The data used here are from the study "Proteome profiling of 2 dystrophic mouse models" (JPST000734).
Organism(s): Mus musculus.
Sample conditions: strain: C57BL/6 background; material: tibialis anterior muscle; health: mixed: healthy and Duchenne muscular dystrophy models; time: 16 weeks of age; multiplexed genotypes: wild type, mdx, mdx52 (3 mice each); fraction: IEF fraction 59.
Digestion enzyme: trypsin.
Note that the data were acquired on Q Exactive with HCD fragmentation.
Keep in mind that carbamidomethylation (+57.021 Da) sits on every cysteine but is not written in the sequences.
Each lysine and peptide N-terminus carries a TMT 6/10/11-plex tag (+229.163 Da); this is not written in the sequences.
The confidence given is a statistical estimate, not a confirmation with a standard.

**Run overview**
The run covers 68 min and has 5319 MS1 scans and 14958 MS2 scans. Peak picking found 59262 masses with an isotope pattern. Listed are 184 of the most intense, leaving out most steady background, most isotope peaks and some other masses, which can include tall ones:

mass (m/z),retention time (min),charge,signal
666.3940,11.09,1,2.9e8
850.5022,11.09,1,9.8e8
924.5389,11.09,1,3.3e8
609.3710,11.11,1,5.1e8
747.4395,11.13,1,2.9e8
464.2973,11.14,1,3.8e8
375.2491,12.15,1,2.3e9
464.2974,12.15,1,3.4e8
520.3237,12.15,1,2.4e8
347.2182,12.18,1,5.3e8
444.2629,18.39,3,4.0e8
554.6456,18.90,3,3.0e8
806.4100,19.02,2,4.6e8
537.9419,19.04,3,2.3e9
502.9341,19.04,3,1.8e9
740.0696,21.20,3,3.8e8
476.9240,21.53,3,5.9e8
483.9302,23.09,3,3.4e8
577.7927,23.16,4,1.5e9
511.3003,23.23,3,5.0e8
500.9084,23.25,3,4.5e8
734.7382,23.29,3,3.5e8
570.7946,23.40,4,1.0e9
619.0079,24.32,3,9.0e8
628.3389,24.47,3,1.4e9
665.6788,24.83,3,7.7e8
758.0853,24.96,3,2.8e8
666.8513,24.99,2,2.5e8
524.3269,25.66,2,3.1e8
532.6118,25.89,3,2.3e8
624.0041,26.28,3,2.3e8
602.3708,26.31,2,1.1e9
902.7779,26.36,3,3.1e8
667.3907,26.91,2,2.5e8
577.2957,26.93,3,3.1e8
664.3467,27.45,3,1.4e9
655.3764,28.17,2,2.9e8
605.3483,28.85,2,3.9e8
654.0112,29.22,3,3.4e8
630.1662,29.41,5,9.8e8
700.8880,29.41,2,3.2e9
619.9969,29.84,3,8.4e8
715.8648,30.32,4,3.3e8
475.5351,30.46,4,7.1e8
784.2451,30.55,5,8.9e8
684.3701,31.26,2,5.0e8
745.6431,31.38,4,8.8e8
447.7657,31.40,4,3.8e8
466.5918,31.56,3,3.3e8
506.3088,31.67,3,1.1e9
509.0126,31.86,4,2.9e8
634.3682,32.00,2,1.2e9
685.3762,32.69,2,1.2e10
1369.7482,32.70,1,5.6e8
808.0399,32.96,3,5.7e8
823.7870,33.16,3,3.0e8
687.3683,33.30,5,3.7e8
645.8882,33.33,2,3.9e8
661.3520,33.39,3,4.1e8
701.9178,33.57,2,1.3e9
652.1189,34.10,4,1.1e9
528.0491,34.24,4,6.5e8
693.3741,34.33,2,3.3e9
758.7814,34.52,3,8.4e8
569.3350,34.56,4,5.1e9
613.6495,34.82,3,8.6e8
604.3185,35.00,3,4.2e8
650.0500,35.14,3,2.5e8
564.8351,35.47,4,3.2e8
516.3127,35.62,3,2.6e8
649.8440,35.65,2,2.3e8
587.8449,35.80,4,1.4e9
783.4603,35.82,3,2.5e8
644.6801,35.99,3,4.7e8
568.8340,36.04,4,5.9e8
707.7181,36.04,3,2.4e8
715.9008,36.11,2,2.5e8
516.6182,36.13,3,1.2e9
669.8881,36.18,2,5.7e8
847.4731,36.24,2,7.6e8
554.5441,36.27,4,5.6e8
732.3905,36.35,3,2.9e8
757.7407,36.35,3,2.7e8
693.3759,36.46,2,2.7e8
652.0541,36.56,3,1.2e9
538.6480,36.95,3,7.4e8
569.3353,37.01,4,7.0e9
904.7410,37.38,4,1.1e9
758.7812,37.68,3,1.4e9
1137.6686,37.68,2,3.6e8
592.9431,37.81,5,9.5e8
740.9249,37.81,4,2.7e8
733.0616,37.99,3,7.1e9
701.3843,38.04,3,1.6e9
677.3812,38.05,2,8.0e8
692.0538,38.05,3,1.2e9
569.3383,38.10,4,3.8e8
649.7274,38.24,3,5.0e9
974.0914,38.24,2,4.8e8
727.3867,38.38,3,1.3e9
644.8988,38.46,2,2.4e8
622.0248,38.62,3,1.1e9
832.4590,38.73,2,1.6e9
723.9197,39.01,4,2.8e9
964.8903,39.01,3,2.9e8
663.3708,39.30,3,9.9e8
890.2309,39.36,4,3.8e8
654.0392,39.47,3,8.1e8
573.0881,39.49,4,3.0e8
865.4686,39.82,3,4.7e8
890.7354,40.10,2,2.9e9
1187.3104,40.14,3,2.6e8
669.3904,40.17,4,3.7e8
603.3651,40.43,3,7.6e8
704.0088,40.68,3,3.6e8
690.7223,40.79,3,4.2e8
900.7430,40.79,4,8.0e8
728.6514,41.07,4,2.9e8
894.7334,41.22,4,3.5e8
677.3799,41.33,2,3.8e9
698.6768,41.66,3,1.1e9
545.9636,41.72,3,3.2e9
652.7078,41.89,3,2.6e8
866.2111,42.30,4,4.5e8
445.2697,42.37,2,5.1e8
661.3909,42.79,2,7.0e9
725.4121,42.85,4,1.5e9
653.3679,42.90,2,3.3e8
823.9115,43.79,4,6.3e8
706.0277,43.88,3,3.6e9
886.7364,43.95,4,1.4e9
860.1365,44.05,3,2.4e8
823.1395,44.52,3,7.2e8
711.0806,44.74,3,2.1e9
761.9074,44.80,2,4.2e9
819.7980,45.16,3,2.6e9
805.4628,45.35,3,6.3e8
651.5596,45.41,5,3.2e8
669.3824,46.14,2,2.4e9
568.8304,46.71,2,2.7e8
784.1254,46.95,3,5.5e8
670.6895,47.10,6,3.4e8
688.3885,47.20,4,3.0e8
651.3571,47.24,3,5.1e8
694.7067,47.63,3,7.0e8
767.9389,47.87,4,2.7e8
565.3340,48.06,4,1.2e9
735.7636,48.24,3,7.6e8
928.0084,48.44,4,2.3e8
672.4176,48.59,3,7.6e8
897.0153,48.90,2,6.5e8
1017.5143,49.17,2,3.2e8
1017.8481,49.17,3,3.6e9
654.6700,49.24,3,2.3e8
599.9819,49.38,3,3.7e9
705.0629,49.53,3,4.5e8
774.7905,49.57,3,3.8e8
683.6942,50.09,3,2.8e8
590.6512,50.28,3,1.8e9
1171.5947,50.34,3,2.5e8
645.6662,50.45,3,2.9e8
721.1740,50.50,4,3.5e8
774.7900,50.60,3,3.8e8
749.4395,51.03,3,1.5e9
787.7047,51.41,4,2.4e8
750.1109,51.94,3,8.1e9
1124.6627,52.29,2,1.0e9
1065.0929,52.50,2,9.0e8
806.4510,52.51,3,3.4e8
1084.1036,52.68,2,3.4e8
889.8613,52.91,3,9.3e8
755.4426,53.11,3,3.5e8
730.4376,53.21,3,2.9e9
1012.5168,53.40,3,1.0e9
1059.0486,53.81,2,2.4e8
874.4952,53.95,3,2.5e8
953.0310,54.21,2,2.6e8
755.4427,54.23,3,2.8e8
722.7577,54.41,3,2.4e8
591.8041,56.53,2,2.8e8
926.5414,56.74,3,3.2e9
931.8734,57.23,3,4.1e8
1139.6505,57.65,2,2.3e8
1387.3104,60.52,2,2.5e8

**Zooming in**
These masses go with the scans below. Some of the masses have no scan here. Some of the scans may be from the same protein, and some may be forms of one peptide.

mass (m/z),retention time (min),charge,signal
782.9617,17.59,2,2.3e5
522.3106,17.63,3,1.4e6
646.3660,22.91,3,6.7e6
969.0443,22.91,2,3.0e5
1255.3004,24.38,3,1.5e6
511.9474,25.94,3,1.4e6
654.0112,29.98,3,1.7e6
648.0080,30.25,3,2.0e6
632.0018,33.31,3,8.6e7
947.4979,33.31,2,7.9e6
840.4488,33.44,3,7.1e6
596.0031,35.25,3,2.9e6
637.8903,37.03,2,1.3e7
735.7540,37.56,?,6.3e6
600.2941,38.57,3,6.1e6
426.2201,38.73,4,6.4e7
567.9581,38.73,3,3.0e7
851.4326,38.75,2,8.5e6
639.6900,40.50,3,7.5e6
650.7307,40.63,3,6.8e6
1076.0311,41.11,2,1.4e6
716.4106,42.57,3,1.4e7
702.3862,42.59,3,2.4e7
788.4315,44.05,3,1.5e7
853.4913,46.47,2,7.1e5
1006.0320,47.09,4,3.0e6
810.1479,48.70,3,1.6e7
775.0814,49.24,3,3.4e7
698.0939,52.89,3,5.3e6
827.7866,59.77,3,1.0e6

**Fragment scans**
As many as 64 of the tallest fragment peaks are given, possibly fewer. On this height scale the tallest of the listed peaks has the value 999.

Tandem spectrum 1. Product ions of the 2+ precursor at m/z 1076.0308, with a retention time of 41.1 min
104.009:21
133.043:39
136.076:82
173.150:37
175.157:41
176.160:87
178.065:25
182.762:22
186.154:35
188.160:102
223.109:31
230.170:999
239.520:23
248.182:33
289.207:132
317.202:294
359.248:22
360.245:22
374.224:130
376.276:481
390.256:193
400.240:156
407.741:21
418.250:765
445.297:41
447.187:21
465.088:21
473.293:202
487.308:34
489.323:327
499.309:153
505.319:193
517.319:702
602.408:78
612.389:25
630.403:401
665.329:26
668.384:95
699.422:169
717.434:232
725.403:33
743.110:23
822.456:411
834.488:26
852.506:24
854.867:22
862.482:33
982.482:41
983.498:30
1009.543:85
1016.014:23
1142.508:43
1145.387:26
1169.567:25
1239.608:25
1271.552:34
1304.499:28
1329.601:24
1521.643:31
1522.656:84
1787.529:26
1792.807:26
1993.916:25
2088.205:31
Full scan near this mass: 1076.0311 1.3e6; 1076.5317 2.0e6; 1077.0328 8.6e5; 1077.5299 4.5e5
Possible peptides: {"STVISYECCPGYEK": "near certain"}
From: Transforming growth factor-beta-induced protein ig-h3 (Tgfbi, P82198)
Peak identities:
* 133.043 = Imm-C(cam)
* 136.076 = Imm-Y
* 230.170 = tag ion
* 289.207 = a1
* 317.202 = b1
* 359.248 = y1-NH3
* 376.276 = y1
* 390.256 = a2
* 400.240 = b2-H2O
* 418.250 = b2
* 447.187 = int(PGYE)
* 487.308 = y2-H2O
* 489.323 = a3
* 499.309 = b3-H2O
* 505.319 = y2
* 517.319 = b3
* 602.408 = a4
* 612.389 = b4-H2O
* 630.403 = b4
* 668.384 = y3
* 699.422 = b5-H2O
* 717.434 = b5
* 725.403 = y4
* 822.456 = y5
* 862.482 = b6-H2O
* 982.482 = y6
* 1009.543 = b7
* 1142.508 = y7
* 1169.567 = b8
* 1271.552 = y8
* 1329.601 = b9
* 1521.643 = y10

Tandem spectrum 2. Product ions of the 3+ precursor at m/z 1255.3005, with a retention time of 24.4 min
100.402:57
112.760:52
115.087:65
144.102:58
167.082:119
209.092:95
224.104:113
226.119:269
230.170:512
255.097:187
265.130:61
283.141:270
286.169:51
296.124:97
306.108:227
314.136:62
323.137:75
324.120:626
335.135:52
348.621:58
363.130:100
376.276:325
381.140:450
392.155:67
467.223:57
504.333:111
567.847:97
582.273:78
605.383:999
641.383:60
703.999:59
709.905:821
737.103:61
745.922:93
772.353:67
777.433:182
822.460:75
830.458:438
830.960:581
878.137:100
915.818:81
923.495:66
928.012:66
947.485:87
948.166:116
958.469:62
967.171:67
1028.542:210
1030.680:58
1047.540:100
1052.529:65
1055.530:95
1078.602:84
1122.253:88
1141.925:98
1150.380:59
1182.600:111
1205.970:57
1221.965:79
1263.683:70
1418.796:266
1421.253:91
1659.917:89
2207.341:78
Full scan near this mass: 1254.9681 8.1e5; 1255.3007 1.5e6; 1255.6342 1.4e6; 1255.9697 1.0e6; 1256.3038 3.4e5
Possible peptides: {"IHQIGPGMVQQIQSVCMECQ[Deamidated]GHGERISPK": "long shot", "IHQIGPGMVQQIQSVCMECQGHGERISPK at M+1": "long shot", "IHQIGPGMVQQIQ[Deamidated]SVCMECQGHGERISPK": "long shot"}
From: DnaJ homolog subfamily A member 1 (Dnaja1, P63037), if the peptide is right
Peak identities (first sequence):
* 230.170 = tag ion
* 376.276 = y1
* 709.905 = b11++
* 830.458 = b13++
* 830.960 = b13++ M+1
* 1418.796 = b11
* 1659.917 = b13

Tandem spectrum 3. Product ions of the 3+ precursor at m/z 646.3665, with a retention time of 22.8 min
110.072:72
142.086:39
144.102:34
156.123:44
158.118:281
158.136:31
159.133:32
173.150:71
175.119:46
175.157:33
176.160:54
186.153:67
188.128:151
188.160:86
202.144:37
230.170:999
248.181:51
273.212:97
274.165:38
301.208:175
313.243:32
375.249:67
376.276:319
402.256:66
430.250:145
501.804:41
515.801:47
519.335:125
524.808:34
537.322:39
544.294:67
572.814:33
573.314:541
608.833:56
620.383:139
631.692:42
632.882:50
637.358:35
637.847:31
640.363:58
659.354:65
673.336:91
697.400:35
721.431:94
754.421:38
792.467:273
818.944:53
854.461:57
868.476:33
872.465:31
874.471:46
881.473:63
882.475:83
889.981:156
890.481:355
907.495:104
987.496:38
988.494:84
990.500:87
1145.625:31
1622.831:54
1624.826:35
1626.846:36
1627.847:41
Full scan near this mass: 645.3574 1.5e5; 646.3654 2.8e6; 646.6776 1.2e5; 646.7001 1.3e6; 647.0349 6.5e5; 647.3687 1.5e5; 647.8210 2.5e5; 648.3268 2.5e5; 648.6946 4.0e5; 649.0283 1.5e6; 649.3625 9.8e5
Possible peptides: {"AENEKDATTE[Methyl]K": "very likely"}
From: Ryanodine receptor 1 (Ryr1, E9PZQ0)
Peak identities:
* 230.170 = tag ion
* 273.212 = a1
* 301.208 = b1
* 376.276 = y1
* 402.256 = a2
* 430.250 = b2
* 515.801 = b5++
* 519.335 = y2
* 544.294 = b3
* 573.314 = b6++
* 608.833 = b7++
* 620.383 = y3
* 632.882 = y7++
* 640.363 = p-H2O+++
* 659.354 = b8++
* 673.336 = b4
* 697.400 = y8++
* 721.431 = y4
* 754.421 = y9++
* 792.467 = y5
* 818.944 = y10++
* 907.495 = y6
* 1145.625 = b6

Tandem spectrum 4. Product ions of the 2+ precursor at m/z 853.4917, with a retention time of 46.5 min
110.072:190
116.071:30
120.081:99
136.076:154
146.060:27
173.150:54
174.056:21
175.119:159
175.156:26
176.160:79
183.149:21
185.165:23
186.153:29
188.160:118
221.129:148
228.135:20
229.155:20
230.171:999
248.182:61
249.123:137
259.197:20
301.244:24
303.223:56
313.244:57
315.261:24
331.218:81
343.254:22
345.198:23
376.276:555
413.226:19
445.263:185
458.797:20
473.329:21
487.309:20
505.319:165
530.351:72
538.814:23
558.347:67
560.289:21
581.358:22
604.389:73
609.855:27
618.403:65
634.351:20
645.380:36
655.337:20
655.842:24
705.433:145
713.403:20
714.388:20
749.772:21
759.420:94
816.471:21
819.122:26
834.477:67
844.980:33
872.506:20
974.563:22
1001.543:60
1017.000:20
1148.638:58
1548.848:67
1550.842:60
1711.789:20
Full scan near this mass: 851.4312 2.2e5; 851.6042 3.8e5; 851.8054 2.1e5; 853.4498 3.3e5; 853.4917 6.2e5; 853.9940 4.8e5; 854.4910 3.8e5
Possible peptides: {"TNLSNLESLEK": "near certain"}
From: Nucleolar protein 8 (Nol8, Q3UHX0)
Peak identities:
* 230.171 = tag ion
* 303.223 = a1
* 331.218 = b1
* 376.276 = y1
* 445.263 = b2
* 487.309 = y2-H2O
* 505.319 = y2
* 530.351 = a3
* 558.347 = b3
* 618.403 = y3
* 645.380 = b4
* 705.433 = y4
* 759.420 = b5
* 816.471 = y5-H2O
* 834.477 = y5
* 844.980 = p-NH3++
* 872.506 = b6
* 1001.543 = b7
* 1148.638 = y8

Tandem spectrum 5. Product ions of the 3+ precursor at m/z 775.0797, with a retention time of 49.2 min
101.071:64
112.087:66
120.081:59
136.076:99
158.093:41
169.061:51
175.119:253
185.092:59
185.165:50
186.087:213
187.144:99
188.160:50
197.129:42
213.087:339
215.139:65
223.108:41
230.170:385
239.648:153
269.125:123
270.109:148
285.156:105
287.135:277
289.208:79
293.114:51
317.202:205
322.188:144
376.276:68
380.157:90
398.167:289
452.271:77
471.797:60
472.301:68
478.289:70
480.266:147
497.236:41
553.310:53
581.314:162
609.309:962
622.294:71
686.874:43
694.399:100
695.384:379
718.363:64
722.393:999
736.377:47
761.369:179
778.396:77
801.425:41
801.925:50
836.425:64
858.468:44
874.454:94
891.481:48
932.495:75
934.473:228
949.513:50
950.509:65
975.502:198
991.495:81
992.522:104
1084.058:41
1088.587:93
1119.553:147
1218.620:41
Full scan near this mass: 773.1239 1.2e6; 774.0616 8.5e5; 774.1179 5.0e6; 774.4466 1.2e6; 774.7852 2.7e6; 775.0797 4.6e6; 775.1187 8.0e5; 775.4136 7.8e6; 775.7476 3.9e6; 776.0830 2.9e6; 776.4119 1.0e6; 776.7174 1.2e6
Possible peptides: {"SYELPDGQVITIGNERFR": "near certain"}
From: Actin, alpha skeletal muscle (Acta1, P68134) (or a close relative)
Peak identities:
* 101.071 = Imm-Q
* 112.087 = Imm-R-NH3
* 120.081 = Imm-F
* 136.076 = Imm-Y
* 158.093 = y1-NH3
* 175.119 = y1
* 185.092 = int(PD-CO)
* 186.087 = int(GQ)
* 187.144 = int(IT-CO)
* 197.129 = int(IT-H2O)
* 213.087 = int(PD)
* 215.139 = int(IT)
* 230.170 = tag ion
* 239.648 = y3++
* 270.109 = int(PDG)
* 285.156 = int(GQV)
* 289.208 = a1
* 293.114 = int(YE)
* 317.202 = b1
* 322.188 = y2
* 398.167 = int(PDGQ)
* 452.271 = a2
* 478.289 = y3
* 480.266 = b2
* 497.236 = int(PDGQV)
* 553.310 = y9++
* 581.314 = a3
* 609.309 = b3
* 686.874 = y12-NH3++
* 694.399 = a4
* 695.384 = y12++
* 722.393 = b4
* 761.369 = y6-NH3
* 778.396 = y6
* 801.425 = y14++
* 801.925 = y14++ M+1
* 874.454 = y7-NH3
* 891.481 = y7
* 934.473 = b6
* 975.502 = y8-NH3
* 991.495 = b7
* 992.522 = y8
* 1088.587 = y9-NH3
* 1119.553 = b8
* 1218.620 = b9

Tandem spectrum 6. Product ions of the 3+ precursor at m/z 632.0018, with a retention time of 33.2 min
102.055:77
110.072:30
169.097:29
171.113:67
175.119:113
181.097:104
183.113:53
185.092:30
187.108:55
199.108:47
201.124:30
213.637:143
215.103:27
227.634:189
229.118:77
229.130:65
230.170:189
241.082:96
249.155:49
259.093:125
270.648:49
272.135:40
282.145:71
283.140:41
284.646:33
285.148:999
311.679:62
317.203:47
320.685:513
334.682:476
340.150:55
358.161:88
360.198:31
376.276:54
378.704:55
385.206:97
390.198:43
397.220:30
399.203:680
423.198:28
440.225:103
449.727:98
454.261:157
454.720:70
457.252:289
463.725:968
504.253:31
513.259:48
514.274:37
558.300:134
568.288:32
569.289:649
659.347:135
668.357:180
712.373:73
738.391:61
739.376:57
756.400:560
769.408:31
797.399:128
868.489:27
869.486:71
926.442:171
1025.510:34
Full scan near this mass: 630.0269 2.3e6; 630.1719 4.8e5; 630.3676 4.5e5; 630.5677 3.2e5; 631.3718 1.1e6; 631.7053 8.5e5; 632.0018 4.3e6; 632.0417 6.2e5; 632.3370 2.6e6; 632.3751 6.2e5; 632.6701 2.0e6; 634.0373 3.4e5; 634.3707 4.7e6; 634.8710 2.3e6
Possible peptides: {"SHDVEEVLPTTPANR": "near certain"}
From: Alpha-sarcoglycan (Sgca, P82350)
Peak identities:
* 102.055 = Imm-E
* 110.072 = Imm-H
* 169.097 = int(PA)
* 171.113 = int(PT-CO)
* 175.119 = y1
* 181.097 = int(PT-H2O)
* 187.108 = int(DV-CO)
* 199.108 = int(PT)
* 201.124 = int(VE-CO)
* 215.103 = int(DV)
* 227.634 = b2++
* 229.118 = int(VE)
* 229.130 = y4++
* 230.170 = tag ion
* 241.082 = int(EE-H2O)
* 259.093 = int(EE)
* 270.648 = y5-H2O++
* 272.135 = y2-NH3
* 283.140 = int(PAN)
* 285.148 = b3++
* 317.203 = b1
* 334.682 = b4++
* 340.150 = int(VEE-H2O)
* 358.161 = int(VEE)
* 360.198 = y3
* 378.704 = y7++
* 390.198 = b5-H2O++
* 399.203 = b5++
* 440.225 = y4-NH3
* 454.261 = b2
* 454.720 = b6-H2O++
* 457.252 = y4
* 463.725 = b6++
* 504.253 = b7-H2O++
* 513.259 = b7++
* 558.300 = y5
* 569.289 = b3
* 659.347 = y6
* 668.357 = b4
* 738.391 = y7-H2O
* 739.376 = y7-NH3
* 756.400 = y7
* 769.408 = a5
* 797.399 = b5
* 869.486 = y8
* 926.442 = b6
* 1025.510 = b7

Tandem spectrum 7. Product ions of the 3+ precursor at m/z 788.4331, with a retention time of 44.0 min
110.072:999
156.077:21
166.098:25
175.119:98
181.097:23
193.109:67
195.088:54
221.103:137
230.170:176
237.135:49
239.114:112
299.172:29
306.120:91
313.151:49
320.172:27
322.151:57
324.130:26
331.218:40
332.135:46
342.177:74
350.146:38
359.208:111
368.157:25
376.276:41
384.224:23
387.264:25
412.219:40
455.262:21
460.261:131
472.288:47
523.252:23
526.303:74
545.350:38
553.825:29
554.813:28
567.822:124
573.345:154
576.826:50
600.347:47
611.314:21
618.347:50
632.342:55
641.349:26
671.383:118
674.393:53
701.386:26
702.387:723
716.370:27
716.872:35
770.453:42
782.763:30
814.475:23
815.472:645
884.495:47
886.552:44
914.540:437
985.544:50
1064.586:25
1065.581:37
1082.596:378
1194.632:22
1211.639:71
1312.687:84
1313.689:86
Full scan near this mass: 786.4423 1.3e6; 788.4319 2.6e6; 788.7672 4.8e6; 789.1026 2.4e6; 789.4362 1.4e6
Possible peptides: {"ETIELVHTEPTNVAQLPSR": "very likely"}
From: Twinfilin-2 (Twf2, Q9Z0P5)
Peak identities:
* 110.072 = Imm-H
* 175.119 = y1
* 221.103 = int(HT-H2O)
* 230.170 = tag ion
* 237.135 = int(VH)
* 239.114 = int(HT)
* 299.172 = int(VAQ)
* 313.151 = int(PTN)
* 331.218 = a1
* 342.177 = y3-NH3
* 350.146 = int(HTE-H2O)
* 368.157 = int(HTE)
* 412.219 = int(PTNV)
* 455.262 = y4-NH3
* 460.261 = b2
* 472.288 = y4
* 526.303 = b7++
* 545.350 = a3
* 567.822 = b8-H2O++
* 573.345 = b3
* 576.826 = b8++
* 600.347 = y5
* 611.314 = int(PTNVAQ)
* 632.342 = b9-H2O++
* 641.349 = b9++
* 671.383 = y6
* 674.393 = a4
* 702.387 = b4
* 716.370 = y13-H2O++
* 716.872 = y13-H2O++ M+1
* 770.453 = y7
* 815.472 = b5
* 884.495 = y8
* 914.540 = b6
* 985.544 = y9
* 1064.586 = y10-H2O
* 1082.596 = y10
* 1211.639 = y11
* 1312.687 = y12
* 1313.689 = y12 M+1

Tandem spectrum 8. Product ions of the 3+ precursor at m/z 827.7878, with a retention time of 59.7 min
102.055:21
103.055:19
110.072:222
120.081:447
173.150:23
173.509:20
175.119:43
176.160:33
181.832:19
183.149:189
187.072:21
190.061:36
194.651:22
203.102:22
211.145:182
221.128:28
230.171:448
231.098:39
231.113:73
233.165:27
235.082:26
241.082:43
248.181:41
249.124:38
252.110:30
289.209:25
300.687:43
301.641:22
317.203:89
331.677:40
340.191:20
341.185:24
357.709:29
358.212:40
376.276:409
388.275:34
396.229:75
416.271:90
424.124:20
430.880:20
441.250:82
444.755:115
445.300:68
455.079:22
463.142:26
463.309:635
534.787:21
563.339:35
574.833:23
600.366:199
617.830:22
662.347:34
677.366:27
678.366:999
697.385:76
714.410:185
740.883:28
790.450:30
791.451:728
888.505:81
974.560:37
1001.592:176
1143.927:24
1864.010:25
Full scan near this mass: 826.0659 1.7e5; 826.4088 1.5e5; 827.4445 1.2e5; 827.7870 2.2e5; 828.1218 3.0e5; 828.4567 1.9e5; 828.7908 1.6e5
Possible peptides: {"SVFDIPIFTEEFLNHSK": "near certain"}
From: High mobility group protein 20A (Hmg20a, Q9DC33)
Peak identities:
* 102.055 = Imm-E
* 110.072 = Imm-H
* 120.081 = Imm-F
* 183.149 = int(IP-CO)
* 203.102 = int(TE-CO)
* 211.145 = int(IP)
* 221.128 = int(FT-CO)
* 230.171 = tag ion
* 231.098 = int(TE)
* 231.113 = int(FT-H2O)
* 249.124 = int(FT)
* 252.110 = int(NH)
* 289.209 = a1
* 300.687 = y3++
* 317.203 = b1
* 357.709 = y4++
* 358.212 = int(PIF)
* 376.276 = y1
* 388.275 = a2
* 416.271 = b2
* 445.300 = y2-H2O
* 463.309 = y2
* 563.339 = b3
* 600.366 = y3
* 678.366 = b4
* 697.385 = y4-NH3
* 714.410 = y4
* 740.883 = y10++
* 791.451 = b5
* 888.505 = b6
* 974.560 = y6
* 1001.592 = b7

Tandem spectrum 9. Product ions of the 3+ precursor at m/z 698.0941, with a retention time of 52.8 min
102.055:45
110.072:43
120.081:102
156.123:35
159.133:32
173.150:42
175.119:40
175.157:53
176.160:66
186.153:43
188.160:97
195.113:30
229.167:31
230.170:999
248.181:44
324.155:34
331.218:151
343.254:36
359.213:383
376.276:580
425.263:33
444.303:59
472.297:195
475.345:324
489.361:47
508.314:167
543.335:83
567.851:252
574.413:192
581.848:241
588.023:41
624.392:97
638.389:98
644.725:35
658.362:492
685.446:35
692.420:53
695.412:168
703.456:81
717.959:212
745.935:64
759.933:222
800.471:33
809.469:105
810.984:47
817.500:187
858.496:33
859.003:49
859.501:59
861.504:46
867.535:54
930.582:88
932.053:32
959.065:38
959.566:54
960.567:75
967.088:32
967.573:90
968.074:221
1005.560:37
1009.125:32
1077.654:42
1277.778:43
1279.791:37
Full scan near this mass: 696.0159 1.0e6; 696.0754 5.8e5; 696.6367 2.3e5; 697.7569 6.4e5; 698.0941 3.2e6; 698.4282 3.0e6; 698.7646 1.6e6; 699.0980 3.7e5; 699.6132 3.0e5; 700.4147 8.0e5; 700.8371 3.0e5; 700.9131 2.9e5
Possible peptides: {"EIADKFINEVVK": "near certain"}
From: 4-trimethylaminobutyraldehyde dehydrogenase (Aldh9a1, Q9JLJ2)
Peak identities:
* 102.055 = Imm-E
* 120.081 = Imm-F
* 230.170 = tag ion
* 331.218 = a1
* 359.213 = b1
* 376.276 = y1
* 444.303 = a2
* 472.297 = b2
* 475.345 = y2
* 508.314 = b5++
* 543.335 = b3
* 574.413 = y3
* 581.848 = b6++
* 638.389 = b7++
* 658.362 = b4
* 685.446 = y4-H2O
* 692.420 = p-NH3+++
* 695.412 = b8++
* 703.456 = y4
* 717.959 = y8++
* 759.933 = b9++
* 800.471 = y5-NH3
* 809.469 = b10++
* 810.984 = y10++
* 817.500 = y5
* 859.003 = b11++
* 859.501 = b11++ M+1
* 867.535 = y11++
* 930.582 = y6
* 1077.654 = y7

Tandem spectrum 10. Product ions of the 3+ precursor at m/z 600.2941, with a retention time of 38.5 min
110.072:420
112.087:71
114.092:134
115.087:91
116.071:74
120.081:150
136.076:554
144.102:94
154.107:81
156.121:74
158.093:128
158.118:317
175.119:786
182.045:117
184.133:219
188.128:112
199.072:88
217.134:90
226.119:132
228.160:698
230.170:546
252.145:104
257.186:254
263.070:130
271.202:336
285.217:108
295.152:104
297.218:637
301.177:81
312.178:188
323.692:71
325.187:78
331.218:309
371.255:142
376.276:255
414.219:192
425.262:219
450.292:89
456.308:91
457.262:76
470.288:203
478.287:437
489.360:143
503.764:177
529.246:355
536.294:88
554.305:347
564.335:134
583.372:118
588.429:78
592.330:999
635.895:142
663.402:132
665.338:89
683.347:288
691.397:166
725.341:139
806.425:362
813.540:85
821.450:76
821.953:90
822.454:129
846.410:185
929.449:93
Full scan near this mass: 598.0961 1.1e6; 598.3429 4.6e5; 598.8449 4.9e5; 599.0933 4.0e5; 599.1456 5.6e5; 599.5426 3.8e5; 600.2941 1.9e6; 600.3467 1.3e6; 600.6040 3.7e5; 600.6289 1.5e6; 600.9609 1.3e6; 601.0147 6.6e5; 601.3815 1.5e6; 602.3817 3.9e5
Possible peptides: {"TFNVDM[Oxidation]YEEIHR": "near certain"}
From: COP9 signalosome complex subunit 1 (Gps1, Q99LD4)
Peak identities:
* 110.072 = Imm-H
* 112.087 = Imm-R-NH3
* 120.081 = Imm-F
* 136.076 = Imm-Y
* 158.093 = y1-NH3
* 175.119 = y1
* 230.170 = tag ion
* 263.070 = int(DM[Oxidation])
* 295.152 = y2-NH3
* 312.178 = y2
* 331.218 = b1
* 425.262 = y3
* 450.292 = a2
* 478.287 = b2
* 536.294 = y4-H2O
* 554.305 = y4
* 564.335 = a3
* 592.330 = b3
* 663.402 = a4
* 665.338 = y5-H2O
* 683.347 = y5
* 691.397 = b4
* 806.425 = b5
* 846.410 = y6
* 929.449 = y7-CH4SO

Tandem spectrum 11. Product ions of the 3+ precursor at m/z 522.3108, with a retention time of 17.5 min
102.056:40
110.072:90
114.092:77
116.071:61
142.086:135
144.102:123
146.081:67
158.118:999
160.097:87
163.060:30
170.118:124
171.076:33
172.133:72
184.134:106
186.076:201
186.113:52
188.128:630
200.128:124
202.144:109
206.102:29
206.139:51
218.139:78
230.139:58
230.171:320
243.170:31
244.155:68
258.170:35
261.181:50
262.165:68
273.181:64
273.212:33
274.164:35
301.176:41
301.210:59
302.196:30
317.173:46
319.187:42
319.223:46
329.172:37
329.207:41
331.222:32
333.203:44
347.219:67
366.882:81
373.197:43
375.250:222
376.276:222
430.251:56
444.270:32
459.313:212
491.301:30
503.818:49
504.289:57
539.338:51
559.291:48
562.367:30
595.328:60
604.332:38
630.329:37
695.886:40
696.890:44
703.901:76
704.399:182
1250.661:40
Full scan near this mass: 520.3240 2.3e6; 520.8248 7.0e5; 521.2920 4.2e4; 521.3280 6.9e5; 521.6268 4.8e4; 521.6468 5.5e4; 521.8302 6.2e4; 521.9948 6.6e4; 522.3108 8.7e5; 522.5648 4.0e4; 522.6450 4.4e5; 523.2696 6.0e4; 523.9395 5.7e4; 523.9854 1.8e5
Possible peptides: {"AEEASKDK": "very likely"}
From: A-kinase anchor protein 12 (Akap12, Q9WTQ5)
Peak identities:
* 102.056 = Imm-E
* 230.171 = tag ion
* 273.212 = a1
* 301.210 = b1
* 376.276 = y1
* 430.251 = b2
* 491.301 = y2
* 503.818 = y5++
* 559.291 = b3
* 595.328 = b7++
* 630.329 = b4

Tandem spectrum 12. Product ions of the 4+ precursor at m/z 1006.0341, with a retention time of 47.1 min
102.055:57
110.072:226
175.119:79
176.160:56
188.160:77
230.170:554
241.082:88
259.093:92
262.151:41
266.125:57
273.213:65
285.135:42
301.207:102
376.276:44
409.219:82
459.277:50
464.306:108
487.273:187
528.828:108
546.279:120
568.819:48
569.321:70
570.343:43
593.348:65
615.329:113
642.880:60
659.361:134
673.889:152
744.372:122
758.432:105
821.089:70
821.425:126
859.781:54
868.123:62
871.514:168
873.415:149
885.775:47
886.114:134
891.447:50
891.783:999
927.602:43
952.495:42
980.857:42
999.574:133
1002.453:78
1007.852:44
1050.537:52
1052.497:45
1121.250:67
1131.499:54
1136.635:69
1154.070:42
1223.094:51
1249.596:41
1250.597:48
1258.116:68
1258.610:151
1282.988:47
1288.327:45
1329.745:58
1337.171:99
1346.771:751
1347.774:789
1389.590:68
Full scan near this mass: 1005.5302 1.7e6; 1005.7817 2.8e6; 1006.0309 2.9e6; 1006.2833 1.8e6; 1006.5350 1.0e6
Possible peptides: {"AGEQEEEEEEVEEKKPDPLHQLVLHFSR at M+2": "near certain"}
From: Ryanodine receptor 1 (Ryr1, E9PZQ0)
Peak identities:
* 102.055 = Imm-E
* 110.072 = Imm-H
* 175.119 = y1
* 230.170 = tag ion
* 241.082 = int(EE-H2O)
* 259.093 = int(EE)
* 262.151 = y2
* 266.125 = int(HQ)
* 273.213 = a1
* 285.135 = int(HF)
* 301.207 = b1
* 409.219 = y3
* 459.277 = a3
* 487.273 = b3
* 546.279 = y4
* 568.819 = y9++
* 569.321 = y9++ M+1
* 570.343 = int(KPD)
* 615.329 = b4
* 659.361 = y5
* 673.889 = y11++
* 744.372 = b5
* 758.432 = y6
* 821.089 = b15+++
* 821.425 = b15+++ M+1
* 871.514 = y7
* 873.415 = b6
* 891.783 = b17+++
* 927.602 = int(KKPD)
* 999.574 = y8
* 1002.453 = b7
* 1052.497 = b14++
* 1131.499 = b8
* 1136.635 = y9
* 1329.745 = y11-NH3
* 1337.171 = b17++
* 1346.771 = y11
* 1347.774 = y11 M+1
* 1389.590 = b10

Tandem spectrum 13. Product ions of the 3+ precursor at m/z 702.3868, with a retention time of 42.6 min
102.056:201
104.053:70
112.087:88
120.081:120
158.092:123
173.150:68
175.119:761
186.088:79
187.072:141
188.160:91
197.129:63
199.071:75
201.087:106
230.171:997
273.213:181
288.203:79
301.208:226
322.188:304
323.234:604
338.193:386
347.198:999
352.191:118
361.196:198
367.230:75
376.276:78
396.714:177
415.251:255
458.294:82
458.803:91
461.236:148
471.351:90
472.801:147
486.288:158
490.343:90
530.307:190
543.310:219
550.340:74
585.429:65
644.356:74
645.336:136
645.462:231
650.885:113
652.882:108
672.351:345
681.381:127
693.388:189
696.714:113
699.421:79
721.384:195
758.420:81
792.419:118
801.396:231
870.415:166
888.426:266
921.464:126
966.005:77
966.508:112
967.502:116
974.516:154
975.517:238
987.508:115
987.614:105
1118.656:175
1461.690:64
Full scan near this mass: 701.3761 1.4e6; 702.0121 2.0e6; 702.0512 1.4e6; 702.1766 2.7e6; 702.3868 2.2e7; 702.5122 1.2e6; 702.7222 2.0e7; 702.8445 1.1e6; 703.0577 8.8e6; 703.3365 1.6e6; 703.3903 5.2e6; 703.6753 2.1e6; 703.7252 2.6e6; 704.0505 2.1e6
Possible peptides: {"ANAGEESVMNLDKLR": "near certain"}
From: Succinate dehydrogenase [ubiquinone] flavoprotein subunit, mitochondrial (Sdha, Q8K2B3)
Peak identities:
* 102.056 = Imm-E
* 104.053 = Imm-M
* 112.087 = Imm-R-NH3
* 158.092 = y1-NH3
* 175.119 = y1
* 186.088 = int(NA)
* 187.072 = int(GE)
* 230.171 = tag ion
* 273.213 = a1
* 288.203 = y2
* 301.208 = b1
* 323.234 = y3++
* 415.251 = b2
* 458.294 = a3
* 471.351 = int(KL)
* 486.288 = b3
* 543.310 = b4
* 644.356 = a5
* 645.462 = y3
* 652.882 = y9++
* 672.351 = b5
* 696.714 = p-NH3+++
* 801.396 = b6
* 870.415 = b7-H2O
* 888.426 = b7
* 987.614 = y6
* 1118.656 = y7

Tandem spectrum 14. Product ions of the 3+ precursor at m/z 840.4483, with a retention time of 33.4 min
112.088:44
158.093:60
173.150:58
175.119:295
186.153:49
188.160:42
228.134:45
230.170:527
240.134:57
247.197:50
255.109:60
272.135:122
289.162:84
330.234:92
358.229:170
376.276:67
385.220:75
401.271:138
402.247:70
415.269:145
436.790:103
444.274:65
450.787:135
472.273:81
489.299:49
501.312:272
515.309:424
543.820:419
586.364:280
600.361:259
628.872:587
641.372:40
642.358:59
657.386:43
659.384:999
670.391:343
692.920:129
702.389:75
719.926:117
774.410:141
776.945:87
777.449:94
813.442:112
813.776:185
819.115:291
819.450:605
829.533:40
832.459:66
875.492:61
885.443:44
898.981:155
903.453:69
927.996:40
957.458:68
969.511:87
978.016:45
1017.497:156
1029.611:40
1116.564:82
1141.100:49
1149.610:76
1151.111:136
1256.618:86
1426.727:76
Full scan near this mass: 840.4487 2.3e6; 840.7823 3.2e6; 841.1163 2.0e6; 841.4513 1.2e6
Possible peptides: {"QNKAEGLGM[Oxidation]VNEDGTVINR": "near certain"}
From: Ryanodine receptor 1 (Ryr1, E9PZQ0)
Peak identities:
* 112.088 = Imm-R-NH3
* 158.093 = y1-NH3
* 175.119 = y1
* 228.134 = int(IN)
* 230.170 = tag ion
* 272.135 = y2-NH3
* 289.162 = y2
* 330.234 = a1
* 358.229 = b1
* 385.220 = y3-NH3
* 402.247 = y3
* 415.269 = b3++
* 444.274 = a2
* 450.787 = b4++
* 472.273 = b2
* 501.312 = y4
* 515.309 = b5++
* 543.820 = b6++
* 600.361 = b7++
* 628.872 = b8++
* 641.372 = y6-H2O
* 642.358 = y6-NH3
* 659.384 = y6
* 702.389 = b9++
* 774.410 = y7
* 819.115 = p-CH4SO+++
* 819.450 = p-CH4SO+++ M+1
* 829.533 = b3
* 885.443 = y8-H2O
* 903.453 = y8
* 1017.497 = y9
* 1029.611 = b5
* 1116.564 = y10
* 1256.618 = y12-CH4SO
* 1426.727 = y14-CH4SO

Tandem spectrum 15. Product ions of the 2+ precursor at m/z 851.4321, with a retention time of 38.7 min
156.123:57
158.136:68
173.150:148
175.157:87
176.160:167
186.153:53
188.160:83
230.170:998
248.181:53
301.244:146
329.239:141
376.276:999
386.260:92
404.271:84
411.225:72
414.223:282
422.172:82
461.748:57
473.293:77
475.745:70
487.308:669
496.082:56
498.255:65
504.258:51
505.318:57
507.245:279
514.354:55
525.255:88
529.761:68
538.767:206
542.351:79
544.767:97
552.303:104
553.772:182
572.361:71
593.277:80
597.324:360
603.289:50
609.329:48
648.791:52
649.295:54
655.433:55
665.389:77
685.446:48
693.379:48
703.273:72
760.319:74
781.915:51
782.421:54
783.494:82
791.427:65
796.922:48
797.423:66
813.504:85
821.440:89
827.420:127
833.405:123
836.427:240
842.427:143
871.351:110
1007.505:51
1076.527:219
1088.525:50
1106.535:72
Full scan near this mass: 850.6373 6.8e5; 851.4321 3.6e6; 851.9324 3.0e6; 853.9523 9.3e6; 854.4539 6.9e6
Possible peptides: {"VGSVLQEGCEK with a calcium ion in place of two protons (+37.947 Da) (unlocalised)": "very likely"}
From: Succinate dehydrogenase [ubiquinone] flavoprotein subunit, mitochondrial (Sdha, Q8K2B3)
Peak identities:
* 230.170 = tag ion
* 301.244 = a1
* 329.239 = b1
* 376.276 = y1
* 386.260 = b2
* 473.293 = b3
* 525.255 = y2-H2O
* 572.361 = b4
* 685.446 = b5
* 760.319 = y4
* 813.504 = b6
* 842.427 = p-H2O++
* 871.351 = y5-H2O

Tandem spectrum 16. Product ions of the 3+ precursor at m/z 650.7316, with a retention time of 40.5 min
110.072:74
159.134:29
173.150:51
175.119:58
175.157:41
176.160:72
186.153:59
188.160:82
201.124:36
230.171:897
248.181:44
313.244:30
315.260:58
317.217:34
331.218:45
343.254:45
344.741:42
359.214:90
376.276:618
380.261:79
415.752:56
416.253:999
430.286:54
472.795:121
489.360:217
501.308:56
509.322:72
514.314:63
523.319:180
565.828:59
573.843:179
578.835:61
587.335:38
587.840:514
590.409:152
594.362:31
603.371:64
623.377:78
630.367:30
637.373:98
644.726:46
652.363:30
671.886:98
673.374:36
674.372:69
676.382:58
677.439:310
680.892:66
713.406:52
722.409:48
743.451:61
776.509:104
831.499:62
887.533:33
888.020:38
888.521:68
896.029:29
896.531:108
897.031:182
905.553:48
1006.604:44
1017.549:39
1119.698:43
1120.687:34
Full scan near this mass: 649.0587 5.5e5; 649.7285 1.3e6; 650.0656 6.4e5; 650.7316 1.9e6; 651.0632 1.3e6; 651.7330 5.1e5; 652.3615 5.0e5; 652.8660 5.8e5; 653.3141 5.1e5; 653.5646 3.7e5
Possible peptides: {"EKDLTEVSTLK": "near certain"}
From: DCC-interacting protein 13-beta (Appl2, Q8K3G9)
Peak identities:
* 230.171 = tag ion
* 331.218 = a1
* 359.214 = b1
* 376.276 = y1
* 416.253 = b3++
* 472.795 = b4++
* 489.360 = y2
* 514.314 = b5-H2O++
* 523.319 = b5++
* 578.835 = b6-H2O++
* 587.840 = b6++
* 590.409 = y3
* 637.373 = b7++
* 644.726 = p-H2O+++
* 671.886 = b8-H2O++
* 677.439 = y4
* 680.892 = b8++
* 722.409 = b9-H2O++
* 776.509 = y5
* 831.499 = b3
* 887.533 = y6-H2O
* 888.521 = y6-NH3
* 905.553 = y6
* 1006.604 = y7

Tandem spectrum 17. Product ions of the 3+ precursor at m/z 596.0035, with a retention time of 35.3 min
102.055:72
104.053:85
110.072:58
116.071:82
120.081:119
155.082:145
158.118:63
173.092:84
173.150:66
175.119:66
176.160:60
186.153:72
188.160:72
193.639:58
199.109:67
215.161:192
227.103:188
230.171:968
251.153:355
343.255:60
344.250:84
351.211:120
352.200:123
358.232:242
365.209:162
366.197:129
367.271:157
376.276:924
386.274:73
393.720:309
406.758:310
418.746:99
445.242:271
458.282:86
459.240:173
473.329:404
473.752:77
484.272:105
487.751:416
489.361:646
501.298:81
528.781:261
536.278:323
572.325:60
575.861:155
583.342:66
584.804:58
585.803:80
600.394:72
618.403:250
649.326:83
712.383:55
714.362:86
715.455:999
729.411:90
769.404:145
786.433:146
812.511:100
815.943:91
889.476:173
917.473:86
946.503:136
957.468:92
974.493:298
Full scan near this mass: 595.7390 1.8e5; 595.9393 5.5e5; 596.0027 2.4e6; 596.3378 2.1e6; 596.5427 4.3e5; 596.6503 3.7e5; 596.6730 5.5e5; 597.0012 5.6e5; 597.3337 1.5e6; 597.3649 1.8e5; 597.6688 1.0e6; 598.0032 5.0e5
Possible peptides: {"RDVEGMGPPEIK": "near certain"}
From: Ryanodine receptor 1 (Ryr1, E9PZQ0)
Peak identities:
* 102.055 = Imm-E
* 104.053 = Imm-M
* 155.082 = int(GP)
* 193.639 = b1++
* 199.109 = int(PE-CO)
* 227.103 = int(PE)
* 230.171 = tag ion
* 251.153 = b2++
* 358.232 = y4++
* 365.209 = b4++
* 376.276 = y1
* 386.274 = b1
* 393.720 = b5++
* 406.758 = y5++
* 459.240 = b6++
* 484.272 = b2-NH3
* 487.751 = b7++
* 489.361 = y2
* 501.298 = b2
* 536.278 = b8++
* 583.342 = b3-NH3
* 584.804 = b9++
* 600.394 = y3-H2O
* 618.403 = y3
* 649.326 = b10++
* 712.383 = b4-NH3
* 715.455 = y4
* 729.411 = b4
* 769.404 = b5-NH3
* 786.433 = b5
* 812.511 = y5
* 889.476 = a6
* 917.473 = b6
* 946.503 = a7
* 957.468 = b7-NH3
* 974.493 = b7

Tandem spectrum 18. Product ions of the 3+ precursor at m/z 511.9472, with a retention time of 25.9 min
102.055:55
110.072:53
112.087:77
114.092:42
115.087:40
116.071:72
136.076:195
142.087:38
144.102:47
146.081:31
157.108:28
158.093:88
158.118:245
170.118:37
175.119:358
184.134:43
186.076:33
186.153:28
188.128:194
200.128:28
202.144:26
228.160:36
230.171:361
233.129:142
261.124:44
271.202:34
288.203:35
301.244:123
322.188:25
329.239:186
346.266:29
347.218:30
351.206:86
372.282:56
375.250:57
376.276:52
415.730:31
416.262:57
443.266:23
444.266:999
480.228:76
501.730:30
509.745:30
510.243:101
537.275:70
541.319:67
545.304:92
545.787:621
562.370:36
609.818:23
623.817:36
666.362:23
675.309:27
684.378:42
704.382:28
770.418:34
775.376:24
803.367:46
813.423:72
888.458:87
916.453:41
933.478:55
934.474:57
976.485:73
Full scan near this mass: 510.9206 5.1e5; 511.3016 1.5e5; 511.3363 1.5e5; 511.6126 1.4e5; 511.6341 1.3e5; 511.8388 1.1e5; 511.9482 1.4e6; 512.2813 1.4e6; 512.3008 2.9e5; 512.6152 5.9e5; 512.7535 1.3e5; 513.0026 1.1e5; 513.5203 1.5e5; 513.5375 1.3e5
Possible peptides: {"VDPYEREQLR": "near certain"}
From: Calpain-1 catalytic subunit (Capn1, O35350)
Peak identities:
* 102.055 = Imm-E
* 112.087 = Imm-R-NH3
* 136.076 = Imm-Y
* 157.108 = y1-H2O
* 158.093 = y1-NH3
* 175.119 = y1
* 230.171 = tag ion
* 233.129 = int(PY-CO)
* 261.124 = int(PY)
* 288.203 = y2
* 301.244 = a1
* 329.239 = b1
* 351.206 = y5++
* 415.730 = y6++
* 416.262 = y3
* 444.266 = b2
* 537.275 = y8-NH3++
* 541.319 = b3
* 545.304 = y4
* 545.787 = y8++
* 623.817 = b8++
* 675.309 = int(PYERE)
* 684.378 = y5-NH3
* 704.382 = b4
* 803.367 = int(PYEREQ)
* 813.423 = y6-NH3
* 976.485 = y7-NH3

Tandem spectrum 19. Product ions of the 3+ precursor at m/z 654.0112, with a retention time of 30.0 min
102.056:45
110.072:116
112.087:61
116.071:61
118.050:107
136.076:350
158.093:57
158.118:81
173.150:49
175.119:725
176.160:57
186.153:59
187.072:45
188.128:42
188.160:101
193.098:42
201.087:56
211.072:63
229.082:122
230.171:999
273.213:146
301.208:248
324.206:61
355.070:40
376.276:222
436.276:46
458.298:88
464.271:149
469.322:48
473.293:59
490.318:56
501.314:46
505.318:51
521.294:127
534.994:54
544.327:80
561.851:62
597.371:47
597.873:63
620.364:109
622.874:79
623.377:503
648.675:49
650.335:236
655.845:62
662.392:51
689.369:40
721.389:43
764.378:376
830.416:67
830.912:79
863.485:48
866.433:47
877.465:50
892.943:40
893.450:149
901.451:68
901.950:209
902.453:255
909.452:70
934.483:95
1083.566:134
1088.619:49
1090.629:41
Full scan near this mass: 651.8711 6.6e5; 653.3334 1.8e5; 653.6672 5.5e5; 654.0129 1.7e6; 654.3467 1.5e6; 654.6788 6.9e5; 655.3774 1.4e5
Possible peptides: {"AYGENIGYSEKDR": "near certain"}
From: Sodium/potassium-transporting ATPase subunit beta-1 (Atp1b1, P14094)
Peak identities:
* 102.056 = Imm-E
* 112.087 = Imm-R-NH3
* 136.076 = Imm-Y
* 158.093 = y1-NH3
* 175.119 = y1
* 230.171 = tag ion
* 273.213 = a1
* 301.208 = b1
* 324.206 = y3++
* 436.276 = a2
* 464.271 = b2
* 521.294 = b3
* 650.335 = b4
* 655.845 = y9++
* 689.369 = int(SEKD)
* 764.378 = b5
* 830.416 = y12++
* 830.912 = y12++ M+1
* 863.485 = y5
* 877.465 = b6
* 893.450 = b12++
* 934.483 = b7
* 1083.566 = y7

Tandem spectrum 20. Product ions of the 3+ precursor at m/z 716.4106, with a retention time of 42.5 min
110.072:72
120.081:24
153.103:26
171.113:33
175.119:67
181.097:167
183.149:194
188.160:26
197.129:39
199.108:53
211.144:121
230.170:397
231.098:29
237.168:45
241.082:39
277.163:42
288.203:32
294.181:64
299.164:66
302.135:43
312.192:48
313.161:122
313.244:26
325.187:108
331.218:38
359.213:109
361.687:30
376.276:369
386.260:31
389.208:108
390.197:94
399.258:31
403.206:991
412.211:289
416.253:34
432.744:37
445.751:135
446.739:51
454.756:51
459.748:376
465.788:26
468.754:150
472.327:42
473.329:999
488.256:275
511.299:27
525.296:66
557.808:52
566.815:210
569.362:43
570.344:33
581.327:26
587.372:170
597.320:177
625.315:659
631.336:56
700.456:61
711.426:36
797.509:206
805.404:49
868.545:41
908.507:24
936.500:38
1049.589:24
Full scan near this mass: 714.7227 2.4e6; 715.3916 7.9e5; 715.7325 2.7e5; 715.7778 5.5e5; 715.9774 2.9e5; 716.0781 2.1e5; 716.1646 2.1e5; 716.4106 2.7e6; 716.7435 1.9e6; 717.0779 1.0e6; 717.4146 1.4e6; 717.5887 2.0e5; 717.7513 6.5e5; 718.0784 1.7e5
Possible peptides: {"EEHPTLLTEAPLNPK": "near certain"}
From: Actin, alpha skeletal muscle (Acta1, P68134) (or a close relative)
Peak identities:
* 110.072 = Imm-H
* 171.113 = int(PT-CO)
* 181.097 = int(PT-H2O)
* 183.149 = int(PL-CO)
* 199.108 = int(PT)
* 211.144 = int(PL)
* 230.170 = tag ion
* 231.098 = int(TE)
* 237.168 = y2++
* 294.181 = int(PTL-H2O)
* 302.135 = int(TEA)
* 312.192 = int(PTL)
* 313.161 = b3++
* 325.187 = int(PLN)
* 331.218 = a1
* 359.213 = b1
* 361.687 = b4++
* 376.276 = y1
* 399.258 = y5++
* 403.206 = b5-H2O++
* 412.211 = b5++
* 459.748 = b6-H2O++
* 468.754 = b6++
* 473.329 = y2
* 488.256 = b2
* 525.296 = b7++
* 566.815 = b8-H2O++
* 569.362 = y3-H2O
* 570.344 = y3-NH3
* 587.372 = y3
* 597.320 = a3
* 625.315 = b3
* 631.336 = b9-H2O++
* 700.456 = y4
* 797.509 = y5
* 805.404 = b5-H2O
* 868.545 = y6
* 908.507 = a6
* 936.500 = b6
* 1049.589 = b7

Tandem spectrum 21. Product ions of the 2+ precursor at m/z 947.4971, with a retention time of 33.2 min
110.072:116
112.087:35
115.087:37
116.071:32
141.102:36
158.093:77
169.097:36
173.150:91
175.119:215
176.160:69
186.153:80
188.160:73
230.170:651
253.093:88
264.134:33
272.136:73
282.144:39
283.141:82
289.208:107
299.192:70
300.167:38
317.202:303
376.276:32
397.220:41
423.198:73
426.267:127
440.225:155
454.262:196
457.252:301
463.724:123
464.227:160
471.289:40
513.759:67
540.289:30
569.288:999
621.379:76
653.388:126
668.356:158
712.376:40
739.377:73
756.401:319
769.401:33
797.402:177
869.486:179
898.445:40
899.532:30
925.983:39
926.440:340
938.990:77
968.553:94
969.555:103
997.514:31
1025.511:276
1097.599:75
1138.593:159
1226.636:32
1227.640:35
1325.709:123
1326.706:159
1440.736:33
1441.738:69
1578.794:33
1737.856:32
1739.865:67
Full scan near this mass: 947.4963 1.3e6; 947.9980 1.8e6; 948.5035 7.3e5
The same neutral mass as scan 6, in a different charge state and at about the same time. Recurring here: scan 6's b4, b5, b6, b7, y1, y4, y7 and y8.
Possible peptides: {"SHDVEEVLPTTPANR": "near certain"}
From: Alpha-sarcoglycan (Sgca, P82350)
Peak identities:
* 110.072 = Imm-H
* 112.087 = Imm-R-NH3
* 141.102 = int(PA-CO)
* 158.093 = y1-NH3
* 169.097 = int(PA)
* 175.119 = y1
* 230.170 = tag ion
* 253.093 = int(HD)
* 272.136 = y2-NH3
* 283.141 = int(PAN)
* 289.208 = a1
* 317.202 = b1
* 426.267 = a2
* 440.225 = y4-NH3
* 454.262 = b2
* 457.252 = y4
* 540.289 = y5-H2O
* 569.288 = b3
* 668.356 = b4
* 739.377 = y7-NH3
* 756.401 = y7
* 769.401 = a5
* 797.402 = b5
* 869.486 = y8
* 898.445 = a6
* 926.440 = b6
* 938.990 = p-NH3++
* 968.553 = y9
* 969.555 = y9 M+1
* 997.514 = a7
* 1025.511 = b7
* 1097.599 = y10
* 1138.593 = b8
* 1226.636 = y11
* 1227.640 = y11 M+1
* 1325.709 = y12
* 1326.706 = y12 M+1
* 1440.736 = y13

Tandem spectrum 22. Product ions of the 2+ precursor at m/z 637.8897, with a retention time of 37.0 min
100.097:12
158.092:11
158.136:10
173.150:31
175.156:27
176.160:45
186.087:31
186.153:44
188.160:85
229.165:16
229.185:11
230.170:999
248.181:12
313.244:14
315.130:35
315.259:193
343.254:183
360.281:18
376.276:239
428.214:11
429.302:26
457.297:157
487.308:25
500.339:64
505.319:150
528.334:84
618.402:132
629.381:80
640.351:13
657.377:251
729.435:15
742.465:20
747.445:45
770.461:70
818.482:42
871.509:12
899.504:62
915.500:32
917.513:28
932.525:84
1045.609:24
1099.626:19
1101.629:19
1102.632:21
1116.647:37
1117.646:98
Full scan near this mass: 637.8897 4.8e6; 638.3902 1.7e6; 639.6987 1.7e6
Possible peptides: {"INAEIEK": "near certain"}
From: Guanine nucleotide-binding protein subunit alpha-11 (Gna11, P21278)
Peak identities:
* 158.092 = int(NA-CO)
* 186.087 = int(NA)
* 230.170 = tag ion
* 315.130 = int(NAE)
* 315.259 = a1
* 343.254 = b1
* 376.276 = y1
* 428.214 = int(NAEI)
* 429.302 = a2
* 457.297 = b2
* 487.308 = y2-H2O
* 500.339 = a3
* 505.319 = y2
* 528.334 = b3
* 618.402 = y3
* 629.381 = p-NH3++
* 640.351 = b4-NH3
* 657.377 = b4
* 729.435 = y4-H2O
* 742.465 = a5
* 747.445 = y4
* 770.461 = b5
* 818.482 = y5
* 871.509 = a6
* 899.504 = b6
* 915.500 = y6-NH3
* 932.525 = y6

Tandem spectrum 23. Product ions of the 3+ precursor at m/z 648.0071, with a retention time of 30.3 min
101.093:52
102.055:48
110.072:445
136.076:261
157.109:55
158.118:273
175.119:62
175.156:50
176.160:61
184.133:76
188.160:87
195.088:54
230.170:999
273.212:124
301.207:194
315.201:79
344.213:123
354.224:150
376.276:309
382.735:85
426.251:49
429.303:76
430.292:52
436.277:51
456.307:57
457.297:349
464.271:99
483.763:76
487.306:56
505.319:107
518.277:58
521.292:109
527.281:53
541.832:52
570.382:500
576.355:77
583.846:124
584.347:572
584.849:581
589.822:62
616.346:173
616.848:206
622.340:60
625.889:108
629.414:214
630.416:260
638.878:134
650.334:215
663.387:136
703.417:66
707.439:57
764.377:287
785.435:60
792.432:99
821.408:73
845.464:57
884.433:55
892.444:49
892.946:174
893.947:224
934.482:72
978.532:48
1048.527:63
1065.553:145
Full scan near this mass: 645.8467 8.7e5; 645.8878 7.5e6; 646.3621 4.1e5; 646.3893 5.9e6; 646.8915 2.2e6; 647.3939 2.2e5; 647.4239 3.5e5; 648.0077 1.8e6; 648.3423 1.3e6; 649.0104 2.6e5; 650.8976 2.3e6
Compared with scan 19, the neutral mass is about 18.01 Da lighter. Shared peaks include that scan's b1, b2, b3, b4, b5, b7 and y1. Moved by the same mass, divided by the ion's charge: that scan's y3++ to 315.201, y5 to 845.464, y7 to 1065.553, y12++ to 821.408.
Possible peptides: {"AYGENIGYSEKD[Dehydrated]R": "likely"}
From: Sodium/potassium-transporting ATPase subunit beta-1 (Atp1b1, P14094), if the peptide is right
Peak identities:
* 102.055 = Imm-E
* 136.076 = Imm-Y
* 157.109 = y1-H2O
* 175.119 = y1
* 230.170 = tag ion
* 273.212 = a1
* 301.207 = b1
* 315.201 = y3++
* 436.277 = a2
* 464.271 = b2
* 521.292 = b3
* 589.822 = y8++
* 622.340 = a4
* 650.334 = b4
* 764.377 = b5
* 821.408 = y12++
* 845.464 = y5
* 934.482 = b7
* 1048.527 = y7-NH3
* 1065.553 = y7

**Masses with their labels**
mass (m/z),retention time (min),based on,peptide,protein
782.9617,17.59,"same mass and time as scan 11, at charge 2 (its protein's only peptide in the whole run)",AEEASKDK,Akap12 (rests on one peptide)
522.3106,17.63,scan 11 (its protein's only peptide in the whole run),AEEASKDK,Akap12 (rests on one peptide)
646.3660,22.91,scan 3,AENEKDATTE[Methyl]K,Ryr1
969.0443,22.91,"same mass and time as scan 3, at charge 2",AENEKDATTE[Methyl]K,Ryr1
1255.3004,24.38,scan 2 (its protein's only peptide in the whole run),IHQIGPGMVQQIQSVCMECQ[Deamidated]GHGERISPK (only a guess),"Dnaja1, if the peptide is right (rests on one peptide)"
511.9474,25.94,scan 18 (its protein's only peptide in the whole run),VDPYEREQLR,Capn1 (rests on one peptide)
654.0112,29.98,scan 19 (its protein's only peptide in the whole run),AYGENIGYSEKDR,Atp1b1 (rests on one peptide)
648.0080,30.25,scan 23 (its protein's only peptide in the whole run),AYGENIGYSEKD[Dehydrated]R (uncertain),"Atp1b1, if the peptide is right (rests on one peptide)"
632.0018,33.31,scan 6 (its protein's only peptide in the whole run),SHDVEEVLPTTPANR,Sgca (rests on one peptide)
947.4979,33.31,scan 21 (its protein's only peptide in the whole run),SHDVEEVLPTTPANR,Sgca (rests on one peptide)
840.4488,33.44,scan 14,QNKAEGLGM[Oxidation]VNEDGTVINR,Ryr1
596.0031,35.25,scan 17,RDVEGMGPPEIK,Ryr1
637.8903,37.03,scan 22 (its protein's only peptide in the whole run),INAEIEK,Gna11 (rests on one peptide)
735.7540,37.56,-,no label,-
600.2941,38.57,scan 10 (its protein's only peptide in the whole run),TFNVDM[Oxidation]YEEIHR,Gps1 (rests on one peptide)
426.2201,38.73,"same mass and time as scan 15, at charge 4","VGSVLQEGCEK, carrying a calcium ion in place of two protons (+37.947 Da) at an undetermined site",Sdha
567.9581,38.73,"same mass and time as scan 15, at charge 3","VGSVLQEGCEK, carrying a calcium ion in place of two protons (+37.947 Da) at an undetermined site",Sdha
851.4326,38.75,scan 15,VGSVLQEGCEK with a calcium ion in place of two protons (+37.947 Da) (unlocalised),Sdha
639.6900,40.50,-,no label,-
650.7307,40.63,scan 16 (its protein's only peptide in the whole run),EKDLTEVSTLK,Appl2 (rests on one peptide)
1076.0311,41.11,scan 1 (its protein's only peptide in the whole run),STVISYECCPGYEK,Tgfbi (rests on one peptide)
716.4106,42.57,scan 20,EEHPTLLTEAPLNPK,Acta1 (or a close relative)
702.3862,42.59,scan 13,ANAGEESVMNLDKLR,Sdha
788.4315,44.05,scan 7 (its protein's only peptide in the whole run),ETIELVHTEPTNVAQLPSR,Twf2 (rests on one peptide)
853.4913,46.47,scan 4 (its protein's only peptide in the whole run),TNLSNLESLEK,Nol8 (rests on one peptide)
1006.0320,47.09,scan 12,AGEQEEEEEEVEEKKPDPLHQLVLHFSR at M+2,Ryr1
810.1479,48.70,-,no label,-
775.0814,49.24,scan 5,SYELPDGQVITIGNERFR,Acta1 (or a close relative)
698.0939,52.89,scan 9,EIADKFINEVVK,Aldh9a1
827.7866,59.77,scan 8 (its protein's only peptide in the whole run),SVFDIPIFTEEFLNHSK,Hmg20a (rests on one peptide)

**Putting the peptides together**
- Scans 3, 12, 14 and 17: 4 peptides of Ryanodine receptor 1 (Ryr1, E9PZQ0). These scans cover residues 330-341, 1374-1384, 3681-3708 and 3853-3871 of its 5035 residues.
- Scans 5 and 20: 2 peptides of Actin, alpha skeletal muscle (Acta1, P68134). These scans cover residues 101-115 and 241-258 of its 377 residues. Each could also come from a close relative.
- Scans 13 and 15: 2 peptides of Succinate dehydrogenase [ubiquinone] flavoprotein subunit, mitochondrial (Sdha, Q8K2B3). These scans cover residues 486-500 and 528-538 of its 664 residues.